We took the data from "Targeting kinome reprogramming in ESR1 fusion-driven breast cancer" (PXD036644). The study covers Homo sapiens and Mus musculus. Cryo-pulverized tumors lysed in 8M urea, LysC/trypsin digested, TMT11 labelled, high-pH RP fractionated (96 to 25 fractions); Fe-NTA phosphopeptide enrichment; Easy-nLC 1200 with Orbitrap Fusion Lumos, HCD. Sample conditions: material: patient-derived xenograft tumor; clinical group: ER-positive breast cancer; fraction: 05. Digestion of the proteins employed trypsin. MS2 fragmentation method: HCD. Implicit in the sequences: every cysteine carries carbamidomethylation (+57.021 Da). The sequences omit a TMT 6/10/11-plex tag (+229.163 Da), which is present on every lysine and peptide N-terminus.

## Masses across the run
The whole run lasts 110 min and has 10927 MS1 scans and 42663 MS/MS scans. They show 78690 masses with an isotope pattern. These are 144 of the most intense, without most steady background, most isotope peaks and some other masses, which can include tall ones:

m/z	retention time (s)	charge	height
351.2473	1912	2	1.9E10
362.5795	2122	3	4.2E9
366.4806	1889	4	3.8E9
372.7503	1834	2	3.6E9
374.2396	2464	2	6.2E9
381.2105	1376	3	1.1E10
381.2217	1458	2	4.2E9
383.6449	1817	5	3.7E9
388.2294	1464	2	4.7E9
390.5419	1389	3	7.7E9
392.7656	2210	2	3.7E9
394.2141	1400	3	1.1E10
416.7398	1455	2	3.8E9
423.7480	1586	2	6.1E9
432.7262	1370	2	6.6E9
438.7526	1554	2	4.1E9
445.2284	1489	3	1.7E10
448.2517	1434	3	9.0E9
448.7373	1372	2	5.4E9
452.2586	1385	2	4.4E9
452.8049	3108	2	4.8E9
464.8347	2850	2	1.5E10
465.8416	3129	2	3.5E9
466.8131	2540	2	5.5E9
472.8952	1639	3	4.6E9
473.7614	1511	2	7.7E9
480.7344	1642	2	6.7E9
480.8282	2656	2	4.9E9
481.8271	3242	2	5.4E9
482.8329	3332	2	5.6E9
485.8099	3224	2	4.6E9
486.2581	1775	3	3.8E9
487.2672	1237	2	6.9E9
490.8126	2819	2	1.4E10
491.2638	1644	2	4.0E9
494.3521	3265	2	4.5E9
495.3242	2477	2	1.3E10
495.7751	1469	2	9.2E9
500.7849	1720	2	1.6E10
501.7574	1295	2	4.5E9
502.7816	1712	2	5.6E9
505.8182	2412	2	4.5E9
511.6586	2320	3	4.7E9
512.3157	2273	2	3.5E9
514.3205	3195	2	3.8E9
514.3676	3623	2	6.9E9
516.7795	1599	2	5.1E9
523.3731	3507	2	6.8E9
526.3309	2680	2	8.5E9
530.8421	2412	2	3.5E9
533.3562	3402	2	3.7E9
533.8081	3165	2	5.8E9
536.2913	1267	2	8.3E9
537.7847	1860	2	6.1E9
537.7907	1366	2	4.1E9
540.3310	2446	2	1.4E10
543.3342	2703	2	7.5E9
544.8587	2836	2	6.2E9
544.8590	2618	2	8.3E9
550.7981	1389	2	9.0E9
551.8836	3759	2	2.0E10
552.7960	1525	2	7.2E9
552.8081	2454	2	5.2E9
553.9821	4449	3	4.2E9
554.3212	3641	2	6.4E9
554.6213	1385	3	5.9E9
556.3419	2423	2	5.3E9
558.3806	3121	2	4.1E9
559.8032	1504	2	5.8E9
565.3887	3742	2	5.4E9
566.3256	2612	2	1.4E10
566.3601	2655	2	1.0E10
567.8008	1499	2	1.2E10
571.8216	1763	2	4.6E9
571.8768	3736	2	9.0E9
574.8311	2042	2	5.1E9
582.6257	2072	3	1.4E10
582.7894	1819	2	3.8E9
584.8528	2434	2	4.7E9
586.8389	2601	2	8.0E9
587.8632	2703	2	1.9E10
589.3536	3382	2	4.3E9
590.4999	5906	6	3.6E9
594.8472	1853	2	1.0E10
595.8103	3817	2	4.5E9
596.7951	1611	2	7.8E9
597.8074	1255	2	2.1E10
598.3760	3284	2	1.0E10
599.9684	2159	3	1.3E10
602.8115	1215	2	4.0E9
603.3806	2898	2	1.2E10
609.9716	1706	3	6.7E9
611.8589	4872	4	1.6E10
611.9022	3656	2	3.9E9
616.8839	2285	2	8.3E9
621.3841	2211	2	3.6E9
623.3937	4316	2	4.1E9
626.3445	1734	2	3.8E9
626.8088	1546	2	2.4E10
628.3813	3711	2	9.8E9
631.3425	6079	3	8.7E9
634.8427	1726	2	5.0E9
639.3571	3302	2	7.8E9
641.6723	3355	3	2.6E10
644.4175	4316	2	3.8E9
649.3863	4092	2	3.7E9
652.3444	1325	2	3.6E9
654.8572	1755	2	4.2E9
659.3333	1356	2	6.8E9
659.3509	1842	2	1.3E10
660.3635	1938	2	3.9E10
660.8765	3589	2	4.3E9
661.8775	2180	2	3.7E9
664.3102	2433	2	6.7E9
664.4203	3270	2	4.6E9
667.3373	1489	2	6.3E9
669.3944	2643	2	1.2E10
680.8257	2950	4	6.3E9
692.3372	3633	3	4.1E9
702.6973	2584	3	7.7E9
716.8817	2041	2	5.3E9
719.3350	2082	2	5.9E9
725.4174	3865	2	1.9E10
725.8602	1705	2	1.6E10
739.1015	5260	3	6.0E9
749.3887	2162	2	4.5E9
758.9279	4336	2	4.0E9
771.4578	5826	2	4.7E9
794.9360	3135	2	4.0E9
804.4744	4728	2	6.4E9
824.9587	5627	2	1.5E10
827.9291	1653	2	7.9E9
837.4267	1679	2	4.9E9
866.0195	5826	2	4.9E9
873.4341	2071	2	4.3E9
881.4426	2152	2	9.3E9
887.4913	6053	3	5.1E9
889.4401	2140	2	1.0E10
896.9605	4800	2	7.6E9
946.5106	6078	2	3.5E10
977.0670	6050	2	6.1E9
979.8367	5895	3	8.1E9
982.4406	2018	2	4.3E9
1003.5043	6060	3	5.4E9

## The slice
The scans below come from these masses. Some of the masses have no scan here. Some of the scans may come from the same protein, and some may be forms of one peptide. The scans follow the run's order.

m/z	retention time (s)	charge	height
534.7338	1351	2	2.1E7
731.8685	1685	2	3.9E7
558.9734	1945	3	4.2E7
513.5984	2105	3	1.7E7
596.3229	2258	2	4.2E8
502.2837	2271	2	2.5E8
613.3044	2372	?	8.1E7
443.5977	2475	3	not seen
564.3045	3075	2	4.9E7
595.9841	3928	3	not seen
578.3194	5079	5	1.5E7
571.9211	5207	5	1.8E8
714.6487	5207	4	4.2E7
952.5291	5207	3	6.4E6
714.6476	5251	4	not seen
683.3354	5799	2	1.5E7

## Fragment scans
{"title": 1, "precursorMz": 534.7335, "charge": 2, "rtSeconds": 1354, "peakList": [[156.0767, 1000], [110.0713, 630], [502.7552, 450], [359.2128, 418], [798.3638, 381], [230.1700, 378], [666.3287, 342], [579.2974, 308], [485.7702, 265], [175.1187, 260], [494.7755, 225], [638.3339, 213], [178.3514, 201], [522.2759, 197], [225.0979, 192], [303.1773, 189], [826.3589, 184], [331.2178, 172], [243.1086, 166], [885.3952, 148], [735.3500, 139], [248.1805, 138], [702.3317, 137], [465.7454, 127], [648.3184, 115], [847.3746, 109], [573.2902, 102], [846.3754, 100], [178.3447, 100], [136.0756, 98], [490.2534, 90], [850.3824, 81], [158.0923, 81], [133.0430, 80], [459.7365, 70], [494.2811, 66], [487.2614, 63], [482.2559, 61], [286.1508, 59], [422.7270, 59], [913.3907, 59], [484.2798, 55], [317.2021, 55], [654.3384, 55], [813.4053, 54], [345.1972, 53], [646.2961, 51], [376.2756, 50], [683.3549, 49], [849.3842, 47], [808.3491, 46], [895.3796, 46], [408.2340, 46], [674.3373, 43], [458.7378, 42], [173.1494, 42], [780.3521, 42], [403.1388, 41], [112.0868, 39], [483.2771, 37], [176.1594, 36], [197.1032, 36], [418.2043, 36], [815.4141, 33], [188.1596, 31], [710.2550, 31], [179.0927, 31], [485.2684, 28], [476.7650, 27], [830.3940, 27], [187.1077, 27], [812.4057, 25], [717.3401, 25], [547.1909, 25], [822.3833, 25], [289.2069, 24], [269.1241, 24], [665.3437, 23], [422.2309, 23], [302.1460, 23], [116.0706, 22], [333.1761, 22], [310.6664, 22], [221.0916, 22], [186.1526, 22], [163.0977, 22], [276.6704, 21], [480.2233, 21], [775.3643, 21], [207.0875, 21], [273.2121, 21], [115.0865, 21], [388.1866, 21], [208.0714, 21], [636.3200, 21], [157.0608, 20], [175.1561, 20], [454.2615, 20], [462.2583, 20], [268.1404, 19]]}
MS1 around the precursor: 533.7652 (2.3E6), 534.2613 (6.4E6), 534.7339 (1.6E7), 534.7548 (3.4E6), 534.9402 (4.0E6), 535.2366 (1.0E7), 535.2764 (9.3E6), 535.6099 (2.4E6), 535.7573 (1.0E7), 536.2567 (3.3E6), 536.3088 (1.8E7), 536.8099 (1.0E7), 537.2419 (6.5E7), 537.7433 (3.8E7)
Fragment ions: 156.08 -> y1 +H, 243.11 -> y2 +S, 403.14 -> y3 +C, 547.19 -> y5 +GS, 710.26 -> y6 +Y, 359.21 -> b1 +E, 522.28 -> b2 +Y, 579.30 -> b3 +G, 666.33 -> b4 +S, 826.36 -> b5 +C, 913.39 -> b6 +S, 225.10 -> y2-H2O, 648.32 -> b4-H2O, 808.35 -> b5-H2O, 895.38 -> b6-H2O, 331.22 -> a1, 494.28 -> a2, 638.33 -> a4, 798.36 -> a5, 885.40 -> a6, 221.09 -> int YG, 110.07 -> imm(H), 133.04 -> imm(C(cam)), 136.08 -> imm(Y), 230.17 -> tag ion
Sequence: EYGSCSH - 98%

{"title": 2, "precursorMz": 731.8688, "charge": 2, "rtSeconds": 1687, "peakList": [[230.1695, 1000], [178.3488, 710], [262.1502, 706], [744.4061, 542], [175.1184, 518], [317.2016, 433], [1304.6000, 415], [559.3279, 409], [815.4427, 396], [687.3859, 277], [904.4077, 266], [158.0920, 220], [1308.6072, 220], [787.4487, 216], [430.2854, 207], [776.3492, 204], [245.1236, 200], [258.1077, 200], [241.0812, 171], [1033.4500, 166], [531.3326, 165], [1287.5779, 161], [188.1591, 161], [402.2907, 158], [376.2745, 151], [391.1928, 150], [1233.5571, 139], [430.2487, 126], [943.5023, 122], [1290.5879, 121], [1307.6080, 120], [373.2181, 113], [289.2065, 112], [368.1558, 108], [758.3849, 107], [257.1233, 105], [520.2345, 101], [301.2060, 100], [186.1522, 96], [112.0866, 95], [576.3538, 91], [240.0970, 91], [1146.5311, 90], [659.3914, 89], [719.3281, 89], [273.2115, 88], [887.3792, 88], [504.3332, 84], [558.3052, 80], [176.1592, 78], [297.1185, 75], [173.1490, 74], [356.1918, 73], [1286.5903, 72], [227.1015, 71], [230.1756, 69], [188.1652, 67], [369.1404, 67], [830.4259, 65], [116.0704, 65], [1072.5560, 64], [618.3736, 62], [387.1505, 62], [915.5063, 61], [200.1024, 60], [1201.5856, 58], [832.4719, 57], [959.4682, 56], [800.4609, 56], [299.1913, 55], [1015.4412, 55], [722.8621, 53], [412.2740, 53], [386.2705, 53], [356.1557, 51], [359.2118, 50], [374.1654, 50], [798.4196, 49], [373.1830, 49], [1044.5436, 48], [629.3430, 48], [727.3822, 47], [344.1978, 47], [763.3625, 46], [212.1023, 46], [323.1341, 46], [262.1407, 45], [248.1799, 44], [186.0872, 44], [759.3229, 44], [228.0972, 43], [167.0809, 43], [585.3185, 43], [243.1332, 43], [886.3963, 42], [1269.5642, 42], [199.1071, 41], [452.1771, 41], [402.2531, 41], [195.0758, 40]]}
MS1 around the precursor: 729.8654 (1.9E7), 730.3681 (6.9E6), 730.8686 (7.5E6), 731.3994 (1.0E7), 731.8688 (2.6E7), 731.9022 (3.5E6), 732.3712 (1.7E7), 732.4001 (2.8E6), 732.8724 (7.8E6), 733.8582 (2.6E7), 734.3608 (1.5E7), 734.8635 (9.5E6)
Fragment ions: 175.12 -> y1 +R, 262.15 -> y2 +S, 391.19 -> y3 +E, 520.23 -> y4 +E, 719.33 -> y6 +AQ, 776.35 -> y7 +G, 904.41 -> y8 +Q, 1033.45 -> y9 +E, 1146.53 -> y10 +L, 317.20 -> b1 +S, 430.29 -> b2 +L, 559.33 -> b3 +E, 687.39 -> b4 +Q, 744.41 -> b5 +G, 815.44 -> b6 +A, 943.50 -> b7 +Q, 1201.59 -> b9 +EE, 158.09 -> y1-NH3, 245.12 -> y2-NH3, 373.18 -> y3-H2O, 374.17 -> y3-NH3, 759.32 -> y7-NH3, 886.40 -> y8-H2O, 887.38 -> y8-NH3, 1015.44 -> y9-H2O, 412.27 -> b2-H2O, 727.38 -> b5-NH3, 798.42 -> b6-NH3, 289.21 -> a1, 402.29 -> a2, 531.33 -> a3, 659.39 -> a4, 787.45 -> a6, 915.51 -> a7, 722.86 -> prec-H2O 2+, 186.09 -> int QG, 200.10 -> int AQ, 240.10 -> int EQ-H2O, 243.13 -> int LE, 257.12 -> int QGA, 258.11 -> int EQ, 369.14 -> int QEE-H2O, 387.15 -> int QEE, 112.09 -> imm(R-NH3), 230.17 -> tag ion
Sequence: SLEQGAQEESR - 99%

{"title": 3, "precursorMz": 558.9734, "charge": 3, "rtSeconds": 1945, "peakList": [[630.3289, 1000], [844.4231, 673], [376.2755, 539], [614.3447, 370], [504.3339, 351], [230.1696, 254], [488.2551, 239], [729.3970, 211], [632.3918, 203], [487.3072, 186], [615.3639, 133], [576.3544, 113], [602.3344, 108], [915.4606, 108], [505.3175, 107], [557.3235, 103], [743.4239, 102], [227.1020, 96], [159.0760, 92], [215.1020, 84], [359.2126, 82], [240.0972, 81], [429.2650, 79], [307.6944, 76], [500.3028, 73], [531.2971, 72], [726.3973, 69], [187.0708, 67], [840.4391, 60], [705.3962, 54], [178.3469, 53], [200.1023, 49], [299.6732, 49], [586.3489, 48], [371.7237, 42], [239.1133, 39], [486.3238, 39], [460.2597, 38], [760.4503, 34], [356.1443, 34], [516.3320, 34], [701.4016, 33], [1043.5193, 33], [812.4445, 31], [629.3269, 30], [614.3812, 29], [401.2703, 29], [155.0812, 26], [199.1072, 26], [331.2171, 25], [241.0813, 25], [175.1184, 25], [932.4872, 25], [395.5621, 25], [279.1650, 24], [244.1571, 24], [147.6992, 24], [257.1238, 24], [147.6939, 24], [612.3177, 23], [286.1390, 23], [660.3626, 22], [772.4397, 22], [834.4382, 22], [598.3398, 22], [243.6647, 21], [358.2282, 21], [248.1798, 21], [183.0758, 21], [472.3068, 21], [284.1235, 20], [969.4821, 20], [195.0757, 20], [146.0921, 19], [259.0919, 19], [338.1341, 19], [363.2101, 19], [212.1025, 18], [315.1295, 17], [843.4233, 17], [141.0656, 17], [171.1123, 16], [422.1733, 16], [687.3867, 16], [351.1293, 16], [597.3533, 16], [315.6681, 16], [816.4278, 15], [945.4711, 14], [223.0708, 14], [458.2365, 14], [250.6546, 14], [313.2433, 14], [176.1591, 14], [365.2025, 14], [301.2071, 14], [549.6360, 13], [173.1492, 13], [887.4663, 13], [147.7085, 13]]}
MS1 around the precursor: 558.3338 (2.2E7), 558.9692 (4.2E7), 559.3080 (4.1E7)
Fragment ions: 376.28 -> y1 +K, 504.33 -> y2 +Q, 632.39 -> y3 +Q, 760.45 -> y4 +Q, 359.21 -> b1 +E, 488.26 -> b2 +E, 630.33 -> b4 +AA, 729.40 -> b5 +V, 844.42 -> b6 +D, 915.46 -> b7 +A, 1043.52 -> b8 +Q, 486.32 -> y2-H2O, 487.31 -> y2-NH3, 244.16 -> y2-NH3 2+, 614.38 -> y3-H2O, 615.36 -> y3-NH3, 743.42 -> y4-NH3, 612.32 -> b4-H2O, 331.22 -> a1, 460.26 -> a2, 531.30 -> a3, 602.33 -> a4, 701.40 -> a5, 816.43 -> a6, 887.47 -> a7, 159.08 -> int DA-CO, 171.11 -> int AV, 187.07 -> int DA, 200.10 -> int AQ, 215.10 -> int VD, 257.12 -> int QQ, 286.14 -> int AVD, 315.13 -> int DAQ, 230.17 -> tag ion
Sequence: EEAAVDAQQQK - 99%

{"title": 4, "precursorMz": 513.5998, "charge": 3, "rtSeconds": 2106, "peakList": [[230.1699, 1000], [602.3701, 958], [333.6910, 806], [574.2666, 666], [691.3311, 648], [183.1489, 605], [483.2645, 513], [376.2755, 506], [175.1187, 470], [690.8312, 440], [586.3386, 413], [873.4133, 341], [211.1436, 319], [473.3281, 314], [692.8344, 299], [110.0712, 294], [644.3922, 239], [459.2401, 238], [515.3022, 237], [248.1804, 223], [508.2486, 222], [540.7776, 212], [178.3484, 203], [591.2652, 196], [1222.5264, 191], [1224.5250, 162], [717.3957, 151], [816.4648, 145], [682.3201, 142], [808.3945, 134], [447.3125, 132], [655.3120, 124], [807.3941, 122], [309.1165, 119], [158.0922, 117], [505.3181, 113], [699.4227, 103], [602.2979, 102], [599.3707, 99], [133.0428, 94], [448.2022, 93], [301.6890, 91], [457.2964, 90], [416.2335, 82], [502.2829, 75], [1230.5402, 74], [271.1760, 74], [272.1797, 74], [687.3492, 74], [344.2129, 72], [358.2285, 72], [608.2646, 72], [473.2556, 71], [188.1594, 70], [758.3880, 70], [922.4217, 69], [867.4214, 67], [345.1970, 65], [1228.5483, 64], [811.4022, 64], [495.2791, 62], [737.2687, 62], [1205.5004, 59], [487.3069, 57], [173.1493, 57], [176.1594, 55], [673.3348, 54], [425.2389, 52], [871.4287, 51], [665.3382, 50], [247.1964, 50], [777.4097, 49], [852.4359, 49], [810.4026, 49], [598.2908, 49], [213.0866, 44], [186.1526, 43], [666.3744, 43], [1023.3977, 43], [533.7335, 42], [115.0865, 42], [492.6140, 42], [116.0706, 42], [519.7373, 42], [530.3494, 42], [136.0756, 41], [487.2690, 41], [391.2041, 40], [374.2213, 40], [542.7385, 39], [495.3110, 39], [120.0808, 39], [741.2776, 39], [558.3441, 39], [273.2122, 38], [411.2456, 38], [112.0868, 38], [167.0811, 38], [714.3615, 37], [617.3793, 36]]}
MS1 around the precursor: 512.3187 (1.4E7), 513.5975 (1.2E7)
Fragment ions: no assignments
Sequence: none found

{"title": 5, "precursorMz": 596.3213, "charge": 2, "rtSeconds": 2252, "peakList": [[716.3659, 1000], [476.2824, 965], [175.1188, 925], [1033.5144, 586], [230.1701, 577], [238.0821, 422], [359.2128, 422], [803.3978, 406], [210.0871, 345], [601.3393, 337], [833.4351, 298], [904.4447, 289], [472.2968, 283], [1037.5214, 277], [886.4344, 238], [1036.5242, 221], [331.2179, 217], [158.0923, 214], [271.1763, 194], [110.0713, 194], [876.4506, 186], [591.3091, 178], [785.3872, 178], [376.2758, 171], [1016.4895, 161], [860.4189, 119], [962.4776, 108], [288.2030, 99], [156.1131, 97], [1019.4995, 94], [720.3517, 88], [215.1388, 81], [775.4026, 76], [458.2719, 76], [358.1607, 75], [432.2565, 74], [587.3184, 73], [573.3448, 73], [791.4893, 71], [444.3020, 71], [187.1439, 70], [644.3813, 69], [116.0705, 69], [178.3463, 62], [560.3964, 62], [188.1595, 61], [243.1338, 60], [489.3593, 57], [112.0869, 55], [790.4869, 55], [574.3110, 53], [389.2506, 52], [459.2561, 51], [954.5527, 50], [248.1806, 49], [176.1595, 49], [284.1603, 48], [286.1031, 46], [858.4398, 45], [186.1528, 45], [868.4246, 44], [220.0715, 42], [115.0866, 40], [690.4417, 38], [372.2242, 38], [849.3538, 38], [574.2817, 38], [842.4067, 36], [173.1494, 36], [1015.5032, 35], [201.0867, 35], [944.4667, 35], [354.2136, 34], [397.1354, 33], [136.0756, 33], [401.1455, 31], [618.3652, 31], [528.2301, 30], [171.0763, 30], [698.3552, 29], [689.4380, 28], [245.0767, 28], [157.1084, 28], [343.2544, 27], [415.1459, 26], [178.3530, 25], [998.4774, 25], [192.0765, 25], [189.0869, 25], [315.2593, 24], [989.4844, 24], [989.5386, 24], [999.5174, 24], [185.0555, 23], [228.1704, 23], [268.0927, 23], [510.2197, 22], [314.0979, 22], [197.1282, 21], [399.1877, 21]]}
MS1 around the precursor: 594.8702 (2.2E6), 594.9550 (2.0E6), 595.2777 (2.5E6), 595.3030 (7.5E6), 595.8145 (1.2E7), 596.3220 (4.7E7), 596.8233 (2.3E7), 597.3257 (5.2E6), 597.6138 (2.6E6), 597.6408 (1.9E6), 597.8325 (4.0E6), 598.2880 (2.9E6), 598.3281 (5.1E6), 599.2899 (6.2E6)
Fragment ions: 175.12 -> y1 +R, 288.20 -> y2 +L, 389.25 -> y3 +T, 476.28 -> y4 +S, 591.31 -> y5 +D, 720.35 -> y6 +E, 833.44 -> y7 +L, 359.21 -> b1 +E, 472.30 -> b2 +L, 601.34 -> b3 +E, 716.37 -> b4 +D, 803.40 -> b5 +S, 904.44 -> b6 +T, 157.11 -> y1-H2O, 158.09 -> y1-NH3, 271.18 -> y2-NH3, 372.22 -> y3-NH3, 458.27 -> y4-H2O, 459.26 -> y4-NH3, 574.28 -> y5-NH3, 698.36 -> b4-H2O, 785.39 -> b5-H2O, 886.43 -> b6-H2O, 999.52 -> b7-H2O, 331.22 -> a1, 444.30 -> a2, 573.34 -> a3, 775.40 -> a5, 876.45 -> a6, 587.32 -> prec-H2O 2+, 171.08 -> int ST-H2O, 187.14 -> int TL-CO, 189.09 -> int ST, 197.13 -> int TL-H2O, 215.14 -> int TL, 243.13 -> int LE, 245.08 -> int ED, 358.16 -> int LED, 112.09 -> imm(R-NH3), 230.17 -> tag ion
Sequence: ELEDSTLR - 99%

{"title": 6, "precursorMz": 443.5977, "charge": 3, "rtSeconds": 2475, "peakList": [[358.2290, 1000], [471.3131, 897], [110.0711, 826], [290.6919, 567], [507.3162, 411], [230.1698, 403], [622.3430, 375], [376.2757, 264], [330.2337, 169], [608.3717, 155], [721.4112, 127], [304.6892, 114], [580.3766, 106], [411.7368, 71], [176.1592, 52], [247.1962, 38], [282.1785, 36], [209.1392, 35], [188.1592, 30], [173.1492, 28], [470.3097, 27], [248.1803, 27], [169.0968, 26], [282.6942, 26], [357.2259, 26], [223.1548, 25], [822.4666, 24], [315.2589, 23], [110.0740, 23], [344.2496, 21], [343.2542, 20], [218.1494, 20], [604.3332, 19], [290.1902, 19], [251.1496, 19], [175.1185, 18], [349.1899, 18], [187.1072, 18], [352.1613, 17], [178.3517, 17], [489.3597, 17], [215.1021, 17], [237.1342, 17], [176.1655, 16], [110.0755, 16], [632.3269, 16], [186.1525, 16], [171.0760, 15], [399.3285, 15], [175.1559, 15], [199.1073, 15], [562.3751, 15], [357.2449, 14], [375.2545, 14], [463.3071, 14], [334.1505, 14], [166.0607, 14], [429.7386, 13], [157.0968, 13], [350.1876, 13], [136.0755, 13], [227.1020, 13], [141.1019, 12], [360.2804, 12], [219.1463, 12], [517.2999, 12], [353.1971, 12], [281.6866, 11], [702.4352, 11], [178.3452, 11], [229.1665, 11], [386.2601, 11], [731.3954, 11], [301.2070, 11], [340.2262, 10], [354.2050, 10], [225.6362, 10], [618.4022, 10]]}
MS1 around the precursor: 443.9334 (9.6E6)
Fragment ions: 376.28 -> y1 +K, 507.32 -> y2 +M, 622.34 -> y3 +D, 721.41 -> y4 +V, 429.74 -> y5 2+ +H, 358.23 -> b1 +Q, 471.31 -> b2 +L, 608.37 -> b3 +H, 304.69 -> b3 2+, 822.47 -> b5 +VD, 411.74 -> b5 2+, 604.33 -> y3-H2O, 330.23 -> a1, 580.38 -> a3, 187.11 -> int VD-CO, 209.14 -> int HV-CO, 215.10 -> int VD, 223.15 -> int LH-CO, 237.13 -> int HV, 251.15 -> int LH, 352.16 -> int HVD, 110.07 -> imm(H), 230.17 -> tag ion
Sequence: QLHVDMK - 99%

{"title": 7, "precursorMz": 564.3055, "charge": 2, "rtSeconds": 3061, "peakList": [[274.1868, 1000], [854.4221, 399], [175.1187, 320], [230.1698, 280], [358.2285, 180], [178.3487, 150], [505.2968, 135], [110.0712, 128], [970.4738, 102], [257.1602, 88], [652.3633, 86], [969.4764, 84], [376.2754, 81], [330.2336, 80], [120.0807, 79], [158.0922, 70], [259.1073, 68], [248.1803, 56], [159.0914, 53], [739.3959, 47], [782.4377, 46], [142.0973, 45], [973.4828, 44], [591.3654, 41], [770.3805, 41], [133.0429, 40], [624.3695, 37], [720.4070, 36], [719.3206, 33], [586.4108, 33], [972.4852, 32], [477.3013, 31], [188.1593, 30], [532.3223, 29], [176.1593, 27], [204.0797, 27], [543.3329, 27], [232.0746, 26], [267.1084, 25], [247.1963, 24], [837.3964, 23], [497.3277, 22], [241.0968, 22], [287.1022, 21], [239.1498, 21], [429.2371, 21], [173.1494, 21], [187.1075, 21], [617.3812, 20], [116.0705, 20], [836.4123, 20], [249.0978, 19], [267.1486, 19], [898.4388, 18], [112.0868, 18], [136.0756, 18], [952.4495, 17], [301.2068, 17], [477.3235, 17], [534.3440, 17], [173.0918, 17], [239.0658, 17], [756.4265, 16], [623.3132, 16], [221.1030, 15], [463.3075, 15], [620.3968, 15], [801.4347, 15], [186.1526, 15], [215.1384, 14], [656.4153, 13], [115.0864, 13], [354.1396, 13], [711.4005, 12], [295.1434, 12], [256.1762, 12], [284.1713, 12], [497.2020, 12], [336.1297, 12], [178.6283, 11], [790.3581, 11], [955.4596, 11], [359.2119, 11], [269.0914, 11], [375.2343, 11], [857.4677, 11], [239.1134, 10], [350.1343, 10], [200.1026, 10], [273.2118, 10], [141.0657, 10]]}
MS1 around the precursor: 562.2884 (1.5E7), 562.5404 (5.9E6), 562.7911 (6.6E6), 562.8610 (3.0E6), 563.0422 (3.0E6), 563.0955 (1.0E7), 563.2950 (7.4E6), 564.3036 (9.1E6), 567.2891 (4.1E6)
Fragment ions: 175.12 -> y1 +R, 274.19 -> y2 +V, 623.31 -> y5 +FSD, 770.38 -> y6 +F, 358.23 -> b1 +Q, 505.30 -> b2 +F, 652.36 -> b3 +F, 739.40 -> b4 +S, 854.42 -> b5 +D, 158.09 -> y1-NH3, 256.18 -> y2-H2O, 257.16 -> y2-NH3, 836.41 -> b5-H2O, 837.40 -> b5-NH3, 330.23 -> a1, 477.30 -> a2, 624.37 -> a3, 711.40 -> a4, 267.15 -> int FF-CO, 295.14 -> int FF, 350.13 -> int FSD, 497.20 -> int FFSD, 112.09 -> imm(R-NH3), 120.08 -> imm(F), 230.17 -> tag ion
Sequence: QFFSDVR - 98%

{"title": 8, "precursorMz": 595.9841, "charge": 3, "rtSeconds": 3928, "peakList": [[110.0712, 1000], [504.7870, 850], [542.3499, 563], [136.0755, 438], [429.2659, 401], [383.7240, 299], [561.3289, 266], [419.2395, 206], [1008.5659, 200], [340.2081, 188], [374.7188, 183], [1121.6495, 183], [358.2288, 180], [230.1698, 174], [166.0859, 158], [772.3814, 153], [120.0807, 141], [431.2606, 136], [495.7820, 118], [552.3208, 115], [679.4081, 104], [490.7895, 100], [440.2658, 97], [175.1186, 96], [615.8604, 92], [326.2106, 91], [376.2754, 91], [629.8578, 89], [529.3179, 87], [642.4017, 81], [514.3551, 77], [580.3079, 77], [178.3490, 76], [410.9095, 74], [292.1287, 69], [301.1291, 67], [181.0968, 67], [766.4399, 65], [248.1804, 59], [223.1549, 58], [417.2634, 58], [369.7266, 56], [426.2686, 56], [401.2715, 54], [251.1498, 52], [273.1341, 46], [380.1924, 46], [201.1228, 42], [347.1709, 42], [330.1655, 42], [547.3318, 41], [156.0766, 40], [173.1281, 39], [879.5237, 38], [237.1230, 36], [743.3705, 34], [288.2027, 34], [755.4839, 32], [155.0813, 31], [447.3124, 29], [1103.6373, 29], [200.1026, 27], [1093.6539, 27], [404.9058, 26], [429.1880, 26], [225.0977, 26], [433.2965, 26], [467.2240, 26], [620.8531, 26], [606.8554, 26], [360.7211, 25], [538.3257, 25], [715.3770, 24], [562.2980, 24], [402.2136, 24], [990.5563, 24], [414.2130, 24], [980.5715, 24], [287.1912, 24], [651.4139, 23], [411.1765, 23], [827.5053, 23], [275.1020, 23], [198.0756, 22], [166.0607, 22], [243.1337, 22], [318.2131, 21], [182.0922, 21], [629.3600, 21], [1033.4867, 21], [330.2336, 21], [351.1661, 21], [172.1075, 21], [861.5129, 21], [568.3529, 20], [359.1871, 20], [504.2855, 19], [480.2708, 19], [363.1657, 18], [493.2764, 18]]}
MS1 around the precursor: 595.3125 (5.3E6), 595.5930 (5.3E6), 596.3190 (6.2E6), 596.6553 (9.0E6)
Fragment ions: 166.09 -> y1 +F, 237.12 -> y2 +A, 358.23 -> b1 +Q, 429.27 -> b2 +A, 542.35 -> b3 +L, 679.41 -> b4 +H, 340.21 -> b4 2+, 766.44 -> b5 +S, 383.72 -> b5 2+, 879.52 -> b6 +L, 440.27 -> b6 2+, 1008.57 -> b7 +E, 504.79 -> b7 2+, 1121.65 -> b8 +L, 561.33 -> b8 2+, 629.86 -> b9 2+ +H, 347.17 -> y3-H2O, 374.72 -> b5-H2O 2+, 861.51 -> b6-H2O, 431.26 -> b6-H2O 2+, 990.56 -> b7-H2O, 495.78 -> b7-H2O 2+, 1103.64 -> b8-H2O, 552.32 -> b8-H2O 2+, 620.85 -> b9-H2O 2+, 330.23 -> a1, 401.27 -> a2, 514.36 -> a3, 651.41 -> a4, 980.57 -> a7, 1093.65 -> a8, 172.11 -> int QA-CO, 173.13 -> int SL-CO, 200.10 -> int QA, 201.12 -> int SL, 223.15 -> int LH-CO, 225.10 -> int HS, 243.13 -> int LE, 251.15 -> int LH, 273.13 -> int HY-CO, 292.13 -> int YQ, 301.13 -> int HY, 330.17 -> int SLE, 363.17 -> int YQA, 380.19 -> int ELH, 414.21 -> int LHY, 429.19 -> int HYQ, 467.22 -> int HSLE, 493.28 -> int LELH, 110.07 -> imm(H), 120.08 -> imm(F), 136.08 -> imm(Y), 230.17 -> tag ion
Sequence: QALHSLELHYQAF - 99%

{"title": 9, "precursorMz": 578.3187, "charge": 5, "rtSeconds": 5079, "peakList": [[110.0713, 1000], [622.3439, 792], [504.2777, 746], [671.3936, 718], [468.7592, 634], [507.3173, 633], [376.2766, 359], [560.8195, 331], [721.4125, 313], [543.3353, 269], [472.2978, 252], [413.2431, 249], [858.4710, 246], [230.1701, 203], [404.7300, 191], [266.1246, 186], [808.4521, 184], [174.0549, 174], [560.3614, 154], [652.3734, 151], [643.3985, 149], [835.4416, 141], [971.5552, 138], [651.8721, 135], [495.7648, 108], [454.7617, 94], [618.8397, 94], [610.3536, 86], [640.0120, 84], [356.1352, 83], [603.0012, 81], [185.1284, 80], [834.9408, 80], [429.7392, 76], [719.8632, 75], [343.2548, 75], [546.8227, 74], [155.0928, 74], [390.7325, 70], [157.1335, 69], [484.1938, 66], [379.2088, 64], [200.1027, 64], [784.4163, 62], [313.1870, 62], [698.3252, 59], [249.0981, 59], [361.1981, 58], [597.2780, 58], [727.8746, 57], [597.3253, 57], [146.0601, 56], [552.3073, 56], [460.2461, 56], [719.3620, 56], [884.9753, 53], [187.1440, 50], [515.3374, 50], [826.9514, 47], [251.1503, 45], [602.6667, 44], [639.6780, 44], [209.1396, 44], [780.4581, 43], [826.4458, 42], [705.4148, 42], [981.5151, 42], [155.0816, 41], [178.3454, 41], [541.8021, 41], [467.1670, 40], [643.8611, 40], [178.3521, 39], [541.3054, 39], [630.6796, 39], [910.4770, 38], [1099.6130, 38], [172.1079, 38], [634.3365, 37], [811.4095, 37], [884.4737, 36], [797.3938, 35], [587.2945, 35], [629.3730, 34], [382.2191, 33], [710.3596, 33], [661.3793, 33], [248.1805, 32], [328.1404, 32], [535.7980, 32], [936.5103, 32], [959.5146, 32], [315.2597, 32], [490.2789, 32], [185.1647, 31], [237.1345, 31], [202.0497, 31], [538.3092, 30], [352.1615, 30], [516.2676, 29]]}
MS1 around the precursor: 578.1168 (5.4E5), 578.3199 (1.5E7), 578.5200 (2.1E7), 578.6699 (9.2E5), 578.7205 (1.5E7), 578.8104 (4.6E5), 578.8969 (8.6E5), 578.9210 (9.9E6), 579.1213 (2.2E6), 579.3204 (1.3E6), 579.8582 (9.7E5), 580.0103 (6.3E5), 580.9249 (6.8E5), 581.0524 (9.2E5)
Compared with scan 6, the neutral mass is about 1558.79 Da heavier. Shared peaks include scan 6's y1, y2, y3, y4 and y5 2+.
Fragment ions: 376.28 -> y1 +K, 507.32 -> y2 +M, 622.34 -> y3 +D, 721.41 -> y4 +V, 858.47 -> y5 +H, 429.74 -> y5 2+, 971.56 -> y6 +L, 1099.61 -> y7 +Q, 618.84 -> y8 2+ +H, 727.87 -> y9 2+ +W[Dioxidation], 784.42 -> y10 2+ +L, 834.94 -> y11 2+ +T, 884.47 -> y12 2+ +V, 343.25 -> b1 +L, 472.30 -> b2 +E, 543.34 -> b3 +A, 671.39 -> b4 +Q, 808.45 -> b5 +H, 404.73 -> b5 2+, 936.51 -> b6 +Q, 468.76 -> b6 2+, 504.28 -> b7 2+ +A, 560.82 -> b8 2+ +L, 610.35 -> b9 2+ +V, 639.68 -> b14 3+, 541.31 -> y7-H2O 2+, 541.80 -> y7-NH3 2+, 719.36 -> y9-NH3 2+, 460.25 -> b6-NH3 2+, 495.76 -> b7-NH3 2+, 552.31 -> b8-NH3 2+, 651.87 -> b10-H2O 2+, 315.26 -> a1, 515.34 -> a3, 643.40 -> a4, 780.46 -> a5, 157.13 -> int AL-CO, 172.11 -> int AQ-CO, 185.13 -> int AL, 200.10 -> int AQ, 209.14 -> int HV-CO, 237.13 -> int HV, 251.15 -> int LH, 266.12 -> int QH, 313.19 -> int QAL, 328.14 -> int W[Dioxidation]H-CO, 352.16 -> int HVD, 356.14 -> int W[Dioxidation]H, 379.21 -> int HQL, 484.19 -> int W[Dioxidation]HQ, 516.27 -> int HQLH, 597.28 -> int LW[Dioxidation]HQ, 110.07 -> imm(H), 230.17 -> tag ion, 640.01 -> b14 3+ M+1, 652.37 -> b10-H2O 2+ M+1, 719.86 -> y9-NH3 2+ M+1, 835.44 -> y11 2+ M+1, 884.98 -> y12 2+ M+1
Sequence: LEAQHQALVTLW[Dioxidation]HQLHVDMK - 90%

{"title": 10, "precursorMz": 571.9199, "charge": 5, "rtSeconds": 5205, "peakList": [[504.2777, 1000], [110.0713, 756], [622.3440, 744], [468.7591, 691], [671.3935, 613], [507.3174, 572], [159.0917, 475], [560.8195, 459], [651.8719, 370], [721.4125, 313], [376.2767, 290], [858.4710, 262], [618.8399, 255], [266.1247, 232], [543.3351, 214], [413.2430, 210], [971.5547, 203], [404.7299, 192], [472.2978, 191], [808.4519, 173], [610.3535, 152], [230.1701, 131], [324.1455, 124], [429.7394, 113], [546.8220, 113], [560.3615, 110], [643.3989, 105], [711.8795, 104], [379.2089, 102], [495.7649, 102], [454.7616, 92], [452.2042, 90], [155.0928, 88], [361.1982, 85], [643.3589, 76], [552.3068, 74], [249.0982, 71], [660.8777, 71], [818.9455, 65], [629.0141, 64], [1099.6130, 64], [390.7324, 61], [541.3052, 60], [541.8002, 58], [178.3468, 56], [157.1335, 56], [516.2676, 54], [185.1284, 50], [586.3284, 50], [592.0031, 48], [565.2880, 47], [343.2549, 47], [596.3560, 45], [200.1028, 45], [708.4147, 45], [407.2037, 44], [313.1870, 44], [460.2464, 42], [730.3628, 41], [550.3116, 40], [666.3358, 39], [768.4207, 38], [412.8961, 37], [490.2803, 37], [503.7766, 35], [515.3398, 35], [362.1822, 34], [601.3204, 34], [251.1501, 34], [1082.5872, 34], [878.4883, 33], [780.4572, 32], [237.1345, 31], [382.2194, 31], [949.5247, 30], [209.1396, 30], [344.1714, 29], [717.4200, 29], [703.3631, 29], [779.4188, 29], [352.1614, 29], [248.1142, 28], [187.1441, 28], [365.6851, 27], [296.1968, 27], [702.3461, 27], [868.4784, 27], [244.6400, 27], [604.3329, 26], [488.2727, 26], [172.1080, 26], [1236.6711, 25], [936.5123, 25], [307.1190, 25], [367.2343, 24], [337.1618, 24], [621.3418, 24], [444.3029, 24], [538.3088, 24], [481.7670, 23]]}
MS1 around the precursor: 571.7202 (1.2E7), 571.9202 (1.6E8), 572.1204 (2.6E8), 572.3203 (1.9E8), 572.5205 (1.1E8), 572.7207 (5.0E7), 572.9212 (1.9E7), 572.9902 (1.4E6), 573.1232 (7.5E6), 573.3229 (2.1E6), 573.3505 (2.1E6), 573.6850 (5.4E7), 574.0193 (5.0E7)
Against scan 9, the neutral mass is about 31.99 Da lighter. The peaks in common include scan 9's y2, y3, y4, y5, y5 2+, y6, y7 and y8 2+. Shifted by that mass, divided by the ion's charge: that scan's b14 3+ to 629.01, y9 2+ to 711.88, y10 2+ to 768.42, y11 2+ to 818.95, y12 2+ to 868.48.
Fragment ions: 376.28 -> y1 +K, 507.32 -> y2 +M, 622.34 -> y3 +D, 721.41 -> y4 +V, 858.47 -> y5 +H, 429.74 -> y5 2+, 971.55 -> y6 +L, 1099.61 -> y7 +Q, 550.31 -> y7 2+, 1236.67 -> y8 +H, 618.84 -> y8 2+, 412.90 -> y8 3+, 711.88 -> y9 2+ +W, 768.42 -> y10 2+ +L, 818.95 -> y11 2+ +T, 868.48 -> y12 2+ +V, 343.25 -> b1 +L, 472.30 -> b2 +E, 543.34 -> b3 +A, 671.39 -> b4 +Q, 808.45 -> b5 +H, 404.73 -> b5 2+, 936.51 -> b6 +Q, 468.76 -> b6 2+, 504.28 -> b7 2+ +A, 560.82 -> b8 2+ +L, 610.35 -> b9 2+ +V, 660.88 -> b10 2+ +T, 717.42 -> b11 2+ +L, 586.33 -> b13 3+ +WH, 629.01 -> b14 3+ +Q, 604.33 -> y3-H2O, 1082.59 -> y7-NH3, 541.31 -> y7-H2O 2+, 541.80 -> y7-NH3 2+, 703.36 -> y9-NH3 2+, 460.25 -> b6-NH3 2+, 495.76 -> b7-NH3 2+, 552.31 -> b8-NH3 2+, 651.87 -> b10-H2O 2+, 708.41 -> b11-H2O 2+, 444.30 -> a2, 515.34 -> a3, 643.40 -> a4, 780.46 -> a5, 157.13 -> int AL-CO, 172.11 -> int AQ-CO, 185.13 -> int AL, 200.10 -> int AQ, 209.14 -> int HV-CO, 237.13 -> int HV, 251.15 -> int LH, 266.12 -> int QH, 313.19 -> int QAL, 324.15 -> int WH, 337.16 -> int AQH, 352.16 -> int HVD, 379.21 -> int HQL, 452.20 -> int WHQ, 516.27 -> int HQLH, 565.29 -> int LWHQ, 110.07 -> imm(H), 159.09 -> imm(W), 230.17 -> tag ion
Sequence: LEAQHQALVTLWHQLHVDMK - 99%

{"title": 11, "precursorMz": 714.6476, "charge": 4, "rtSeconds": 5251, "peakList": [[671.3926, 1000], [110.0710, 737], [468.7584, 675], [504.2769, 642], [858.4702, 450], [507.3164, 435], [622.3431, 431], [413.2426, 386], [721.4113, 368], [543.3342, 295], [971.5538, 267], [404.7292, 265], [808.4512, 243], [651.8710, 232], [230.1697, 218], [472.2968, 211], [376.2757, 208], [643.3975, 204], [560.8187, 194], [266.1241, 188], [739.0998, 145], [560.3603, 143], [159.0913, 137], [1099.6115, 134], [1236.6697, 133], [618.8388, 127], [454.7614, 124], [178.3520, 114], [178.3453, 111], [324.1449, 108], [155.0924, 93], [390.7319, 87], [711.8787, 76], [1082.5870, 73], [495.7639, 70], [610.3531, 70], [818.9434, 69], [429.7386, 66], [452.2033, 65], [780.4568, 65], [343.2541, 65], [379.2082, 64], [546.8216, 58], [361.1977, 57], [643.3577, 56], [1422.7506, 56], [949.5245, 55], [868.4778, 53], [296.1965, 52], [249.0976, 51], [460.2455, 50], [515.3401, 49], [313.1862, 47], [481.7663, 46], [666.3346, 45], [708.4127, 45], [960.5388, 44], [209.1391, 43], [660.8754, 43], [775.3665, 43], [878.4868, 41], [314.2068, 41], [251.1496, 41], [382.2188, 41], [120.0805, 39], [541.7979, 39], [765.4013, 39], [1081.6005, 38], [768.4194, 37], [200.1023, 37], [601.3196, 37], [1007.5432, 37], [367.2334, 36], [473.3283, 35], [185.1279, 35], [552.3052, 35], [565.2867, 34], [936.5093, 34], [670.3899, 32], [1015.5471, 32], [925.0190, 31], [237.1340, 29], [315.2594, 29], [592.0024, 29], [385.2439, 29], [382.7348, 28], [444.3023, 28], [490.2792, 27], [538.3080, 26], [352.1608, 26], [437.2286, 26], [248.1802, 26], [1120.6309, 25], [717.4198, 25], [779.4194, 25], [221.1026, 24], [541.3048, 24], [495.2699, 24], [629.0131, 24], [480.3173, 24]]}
Same neutral mass as scan 10, at another charge. Shared peaks include scan 10's y6, y7, y8, y8 2+, y9 2+, y10 2+, y11 2+ and y12 2+.
Fragment ions: 376.28 -> y1 +K, 507.32 -> y2 +M, 622.34 -> y3 +D, 721.41 -> y4 +V, 858.47 -> y5 +H, 429.74 -> y5 2+, 971.55 -> y6 +L, 1099.61 -> y7 +Q, 1236.67 -> y8 +H, 618.84 -> y8 2+, 1422.75 -> y9 +W, 711.88 -> y9 2+, 768.42 -> y10 2+ +L, 818.94 -> y11 2+ +T, 868.48 -> y12 2+ +V, 925.02 -> y13 2+ +L, 960.54 -> y14 2+ +A, 343.25 -> b1 +L, 472.30 -> b2 +E, 543.33 -> b3 +A, 671.39 -> b4 +Q, 808.45 -> b5 +H, 404.73 -> b5 2+, 936.51 -> b6 +Q, 468.76 -> b6 2+, 1007.54 -> b7 +A, 504.28 -> b7 2+, 1120.63 -> b8 +L, 560.82 -> b8 2+, 610.35 -> b9 2+ +V, 660.88 -> b10 2+ +T, 717.42 -> b11 2+ +L, 629.01 -> b14 3+ +WHQ, 1081.60 -> y7-H2O, 1082.59 -> y7-NH3, 541.30 -> y7-H2O 2+, 541.80 -> y7-NH3 2+, 460.25 -> b6-NH3 2+, 495.27 -> b7-H2O 2+, 495.76 -> b7-NH3 2+, 552.31 -> b8-NH3 2+, 651.87 -> b10-H2O 2+, 708.41 -> b11-H2O 2+, 315.26 -> a1, 444.30 -> a2, 515.34 -> a3, 643.40 -> a4, 780.46 -> a5, 185.13 -> int AL, 200.10 -> int AQ, 209.14 -> int HV-CO, 237.13 -> int HV, 251.15 -> int LH, 266.12 -> int QH, 296.20 -> int LVT-H2O, 313.19 -> int QAL, 314.21 -> int LVT, 324.14 -> int WH, 352.16 -> int HVD, 379.21 -> int HQL, 385.24 -> int ALVT, 437.23 -> int LWH, 452.20 -> int WHQ, 565.29 -> int LWHQ, 110.07 -> imm(H), 159.09 -> imm(W), 230.17 -> tag ion
Sequence: LEAQHQALVTLWHQLHVDMK - 99%

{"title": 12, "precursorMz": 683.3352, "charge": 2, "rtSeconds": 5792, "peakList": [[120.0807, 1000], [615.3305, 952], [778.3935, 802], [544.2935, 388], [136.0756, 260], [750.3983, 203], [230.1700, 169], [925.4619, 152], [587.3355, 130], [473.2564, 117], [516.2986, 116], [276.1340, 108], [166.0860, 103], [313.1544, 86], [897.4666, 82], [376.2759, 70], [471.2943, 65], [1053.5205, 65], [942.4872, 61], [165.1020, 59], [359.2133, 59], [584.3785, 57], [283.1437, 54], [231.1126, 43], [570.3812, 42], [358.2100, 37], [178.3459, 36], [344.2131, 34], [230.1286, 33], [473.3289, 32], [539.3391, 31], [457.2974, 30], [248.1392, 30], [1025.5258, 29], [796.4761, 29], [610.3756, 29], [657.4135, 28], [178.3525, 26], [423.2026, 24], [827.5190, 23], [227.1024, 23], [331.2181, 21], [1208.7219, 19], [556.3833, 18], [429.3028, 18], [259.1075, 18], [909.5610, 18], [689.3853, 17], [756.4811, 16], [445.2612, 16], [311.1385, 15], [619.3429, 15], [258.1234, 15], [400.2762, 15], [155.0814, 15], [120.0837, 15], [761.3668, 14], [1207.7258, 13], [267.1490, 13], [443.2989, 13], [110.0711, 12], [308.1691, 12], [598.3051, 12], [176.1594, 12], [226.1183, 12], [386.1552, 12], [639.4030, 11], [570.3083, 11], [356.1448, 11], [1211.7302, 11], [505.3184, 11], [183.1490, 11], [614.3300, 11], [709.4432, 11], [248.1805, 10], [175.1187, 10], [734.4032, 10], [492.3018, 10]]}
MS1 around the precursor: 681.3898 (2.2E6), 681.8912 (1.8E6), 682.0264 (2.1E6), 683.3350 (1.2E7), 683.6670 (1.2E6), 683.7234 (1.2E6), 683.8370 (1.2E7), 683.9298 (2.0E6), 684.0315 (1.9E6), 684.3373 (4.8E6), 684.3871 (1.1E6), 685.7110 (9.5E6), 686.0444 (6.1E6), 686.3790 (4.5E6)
Fragment ions: 166.09 -> y1 +F, 313.15 -> y2 +F, 359.21 -> b1 +E, 473.26 -> b2 +N, 544.29 -> b3 +A, 615.33 -> b4 +A, 778.39 -> b5 +Y, 925.46 -> b6 +F, 1053.52 -> b7 +Q, 423.20 -> y3-H2O, 598.31 -> b4-NH3, 761.37 -> b5-NH3, 331.22 -> a1, 445.26 -> a2, 516.30 -> a3, 587.34 -> a4, 750.40 -> a5, 897.47 -> a6, 1025.53 -> a7, 248.14 -> int FQ-CO, 276.13 -> int FQ, 283.14 -> int YF-CO, 311.14 -> int YF, 120.08 -> imm(F), 136.08 -> imm(Y), 230.17 -> tag ion
Sequence: ENAAYFQFF - 99%

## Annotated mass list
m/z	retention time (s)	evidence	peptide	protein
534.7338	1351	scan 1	EYGSCSH	PLEC
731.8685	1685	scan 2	SLEQGAQEESR	PLEC
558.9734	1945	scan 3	EEAAVDAQQQK	PLEC
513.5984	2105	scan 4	no label	-
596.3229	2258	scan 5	ELEDSTLR	PLEC
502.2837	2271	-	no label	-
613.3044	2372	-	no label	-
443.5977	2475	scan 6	QLHVDMK	PLEC
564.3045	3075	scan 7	QFFSDVR	PLEC
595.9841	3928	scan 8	QALHSLELHYQAF	PLEC
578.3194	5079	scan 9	LEAQHQALVTLW[Dioxidation]HQLHVDMK	PLEC
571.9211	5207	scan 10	LEAQHQALVTLWHQLHVDMK	PLEC
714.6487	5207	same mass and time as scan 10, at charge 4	LEAQHQALVTLWHQLHVDMK	PLEC
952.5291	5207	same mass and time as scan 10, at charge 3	LEAQHQALVTLWHQLHVDMK	PLEC
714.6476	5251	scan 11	LEAQHQALVTLWHQLHVDMK	PLEC
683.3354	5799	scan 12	ENAAYFQFF	PLEC (or a close relative)

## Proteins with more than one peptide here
- Scans 1, 2, 3, 5, 6, 7, 8, 9, 10, 11 and 12: 9 peptides of Plectin (PLEC, Q15149). These scans cover residues 653-660, 857-869, 1009-1028, 1061-1073, 1094-1100, 1108-1118 and 1542-1552 of its 4684 residues. 1 of the peptides could also come from a close relative.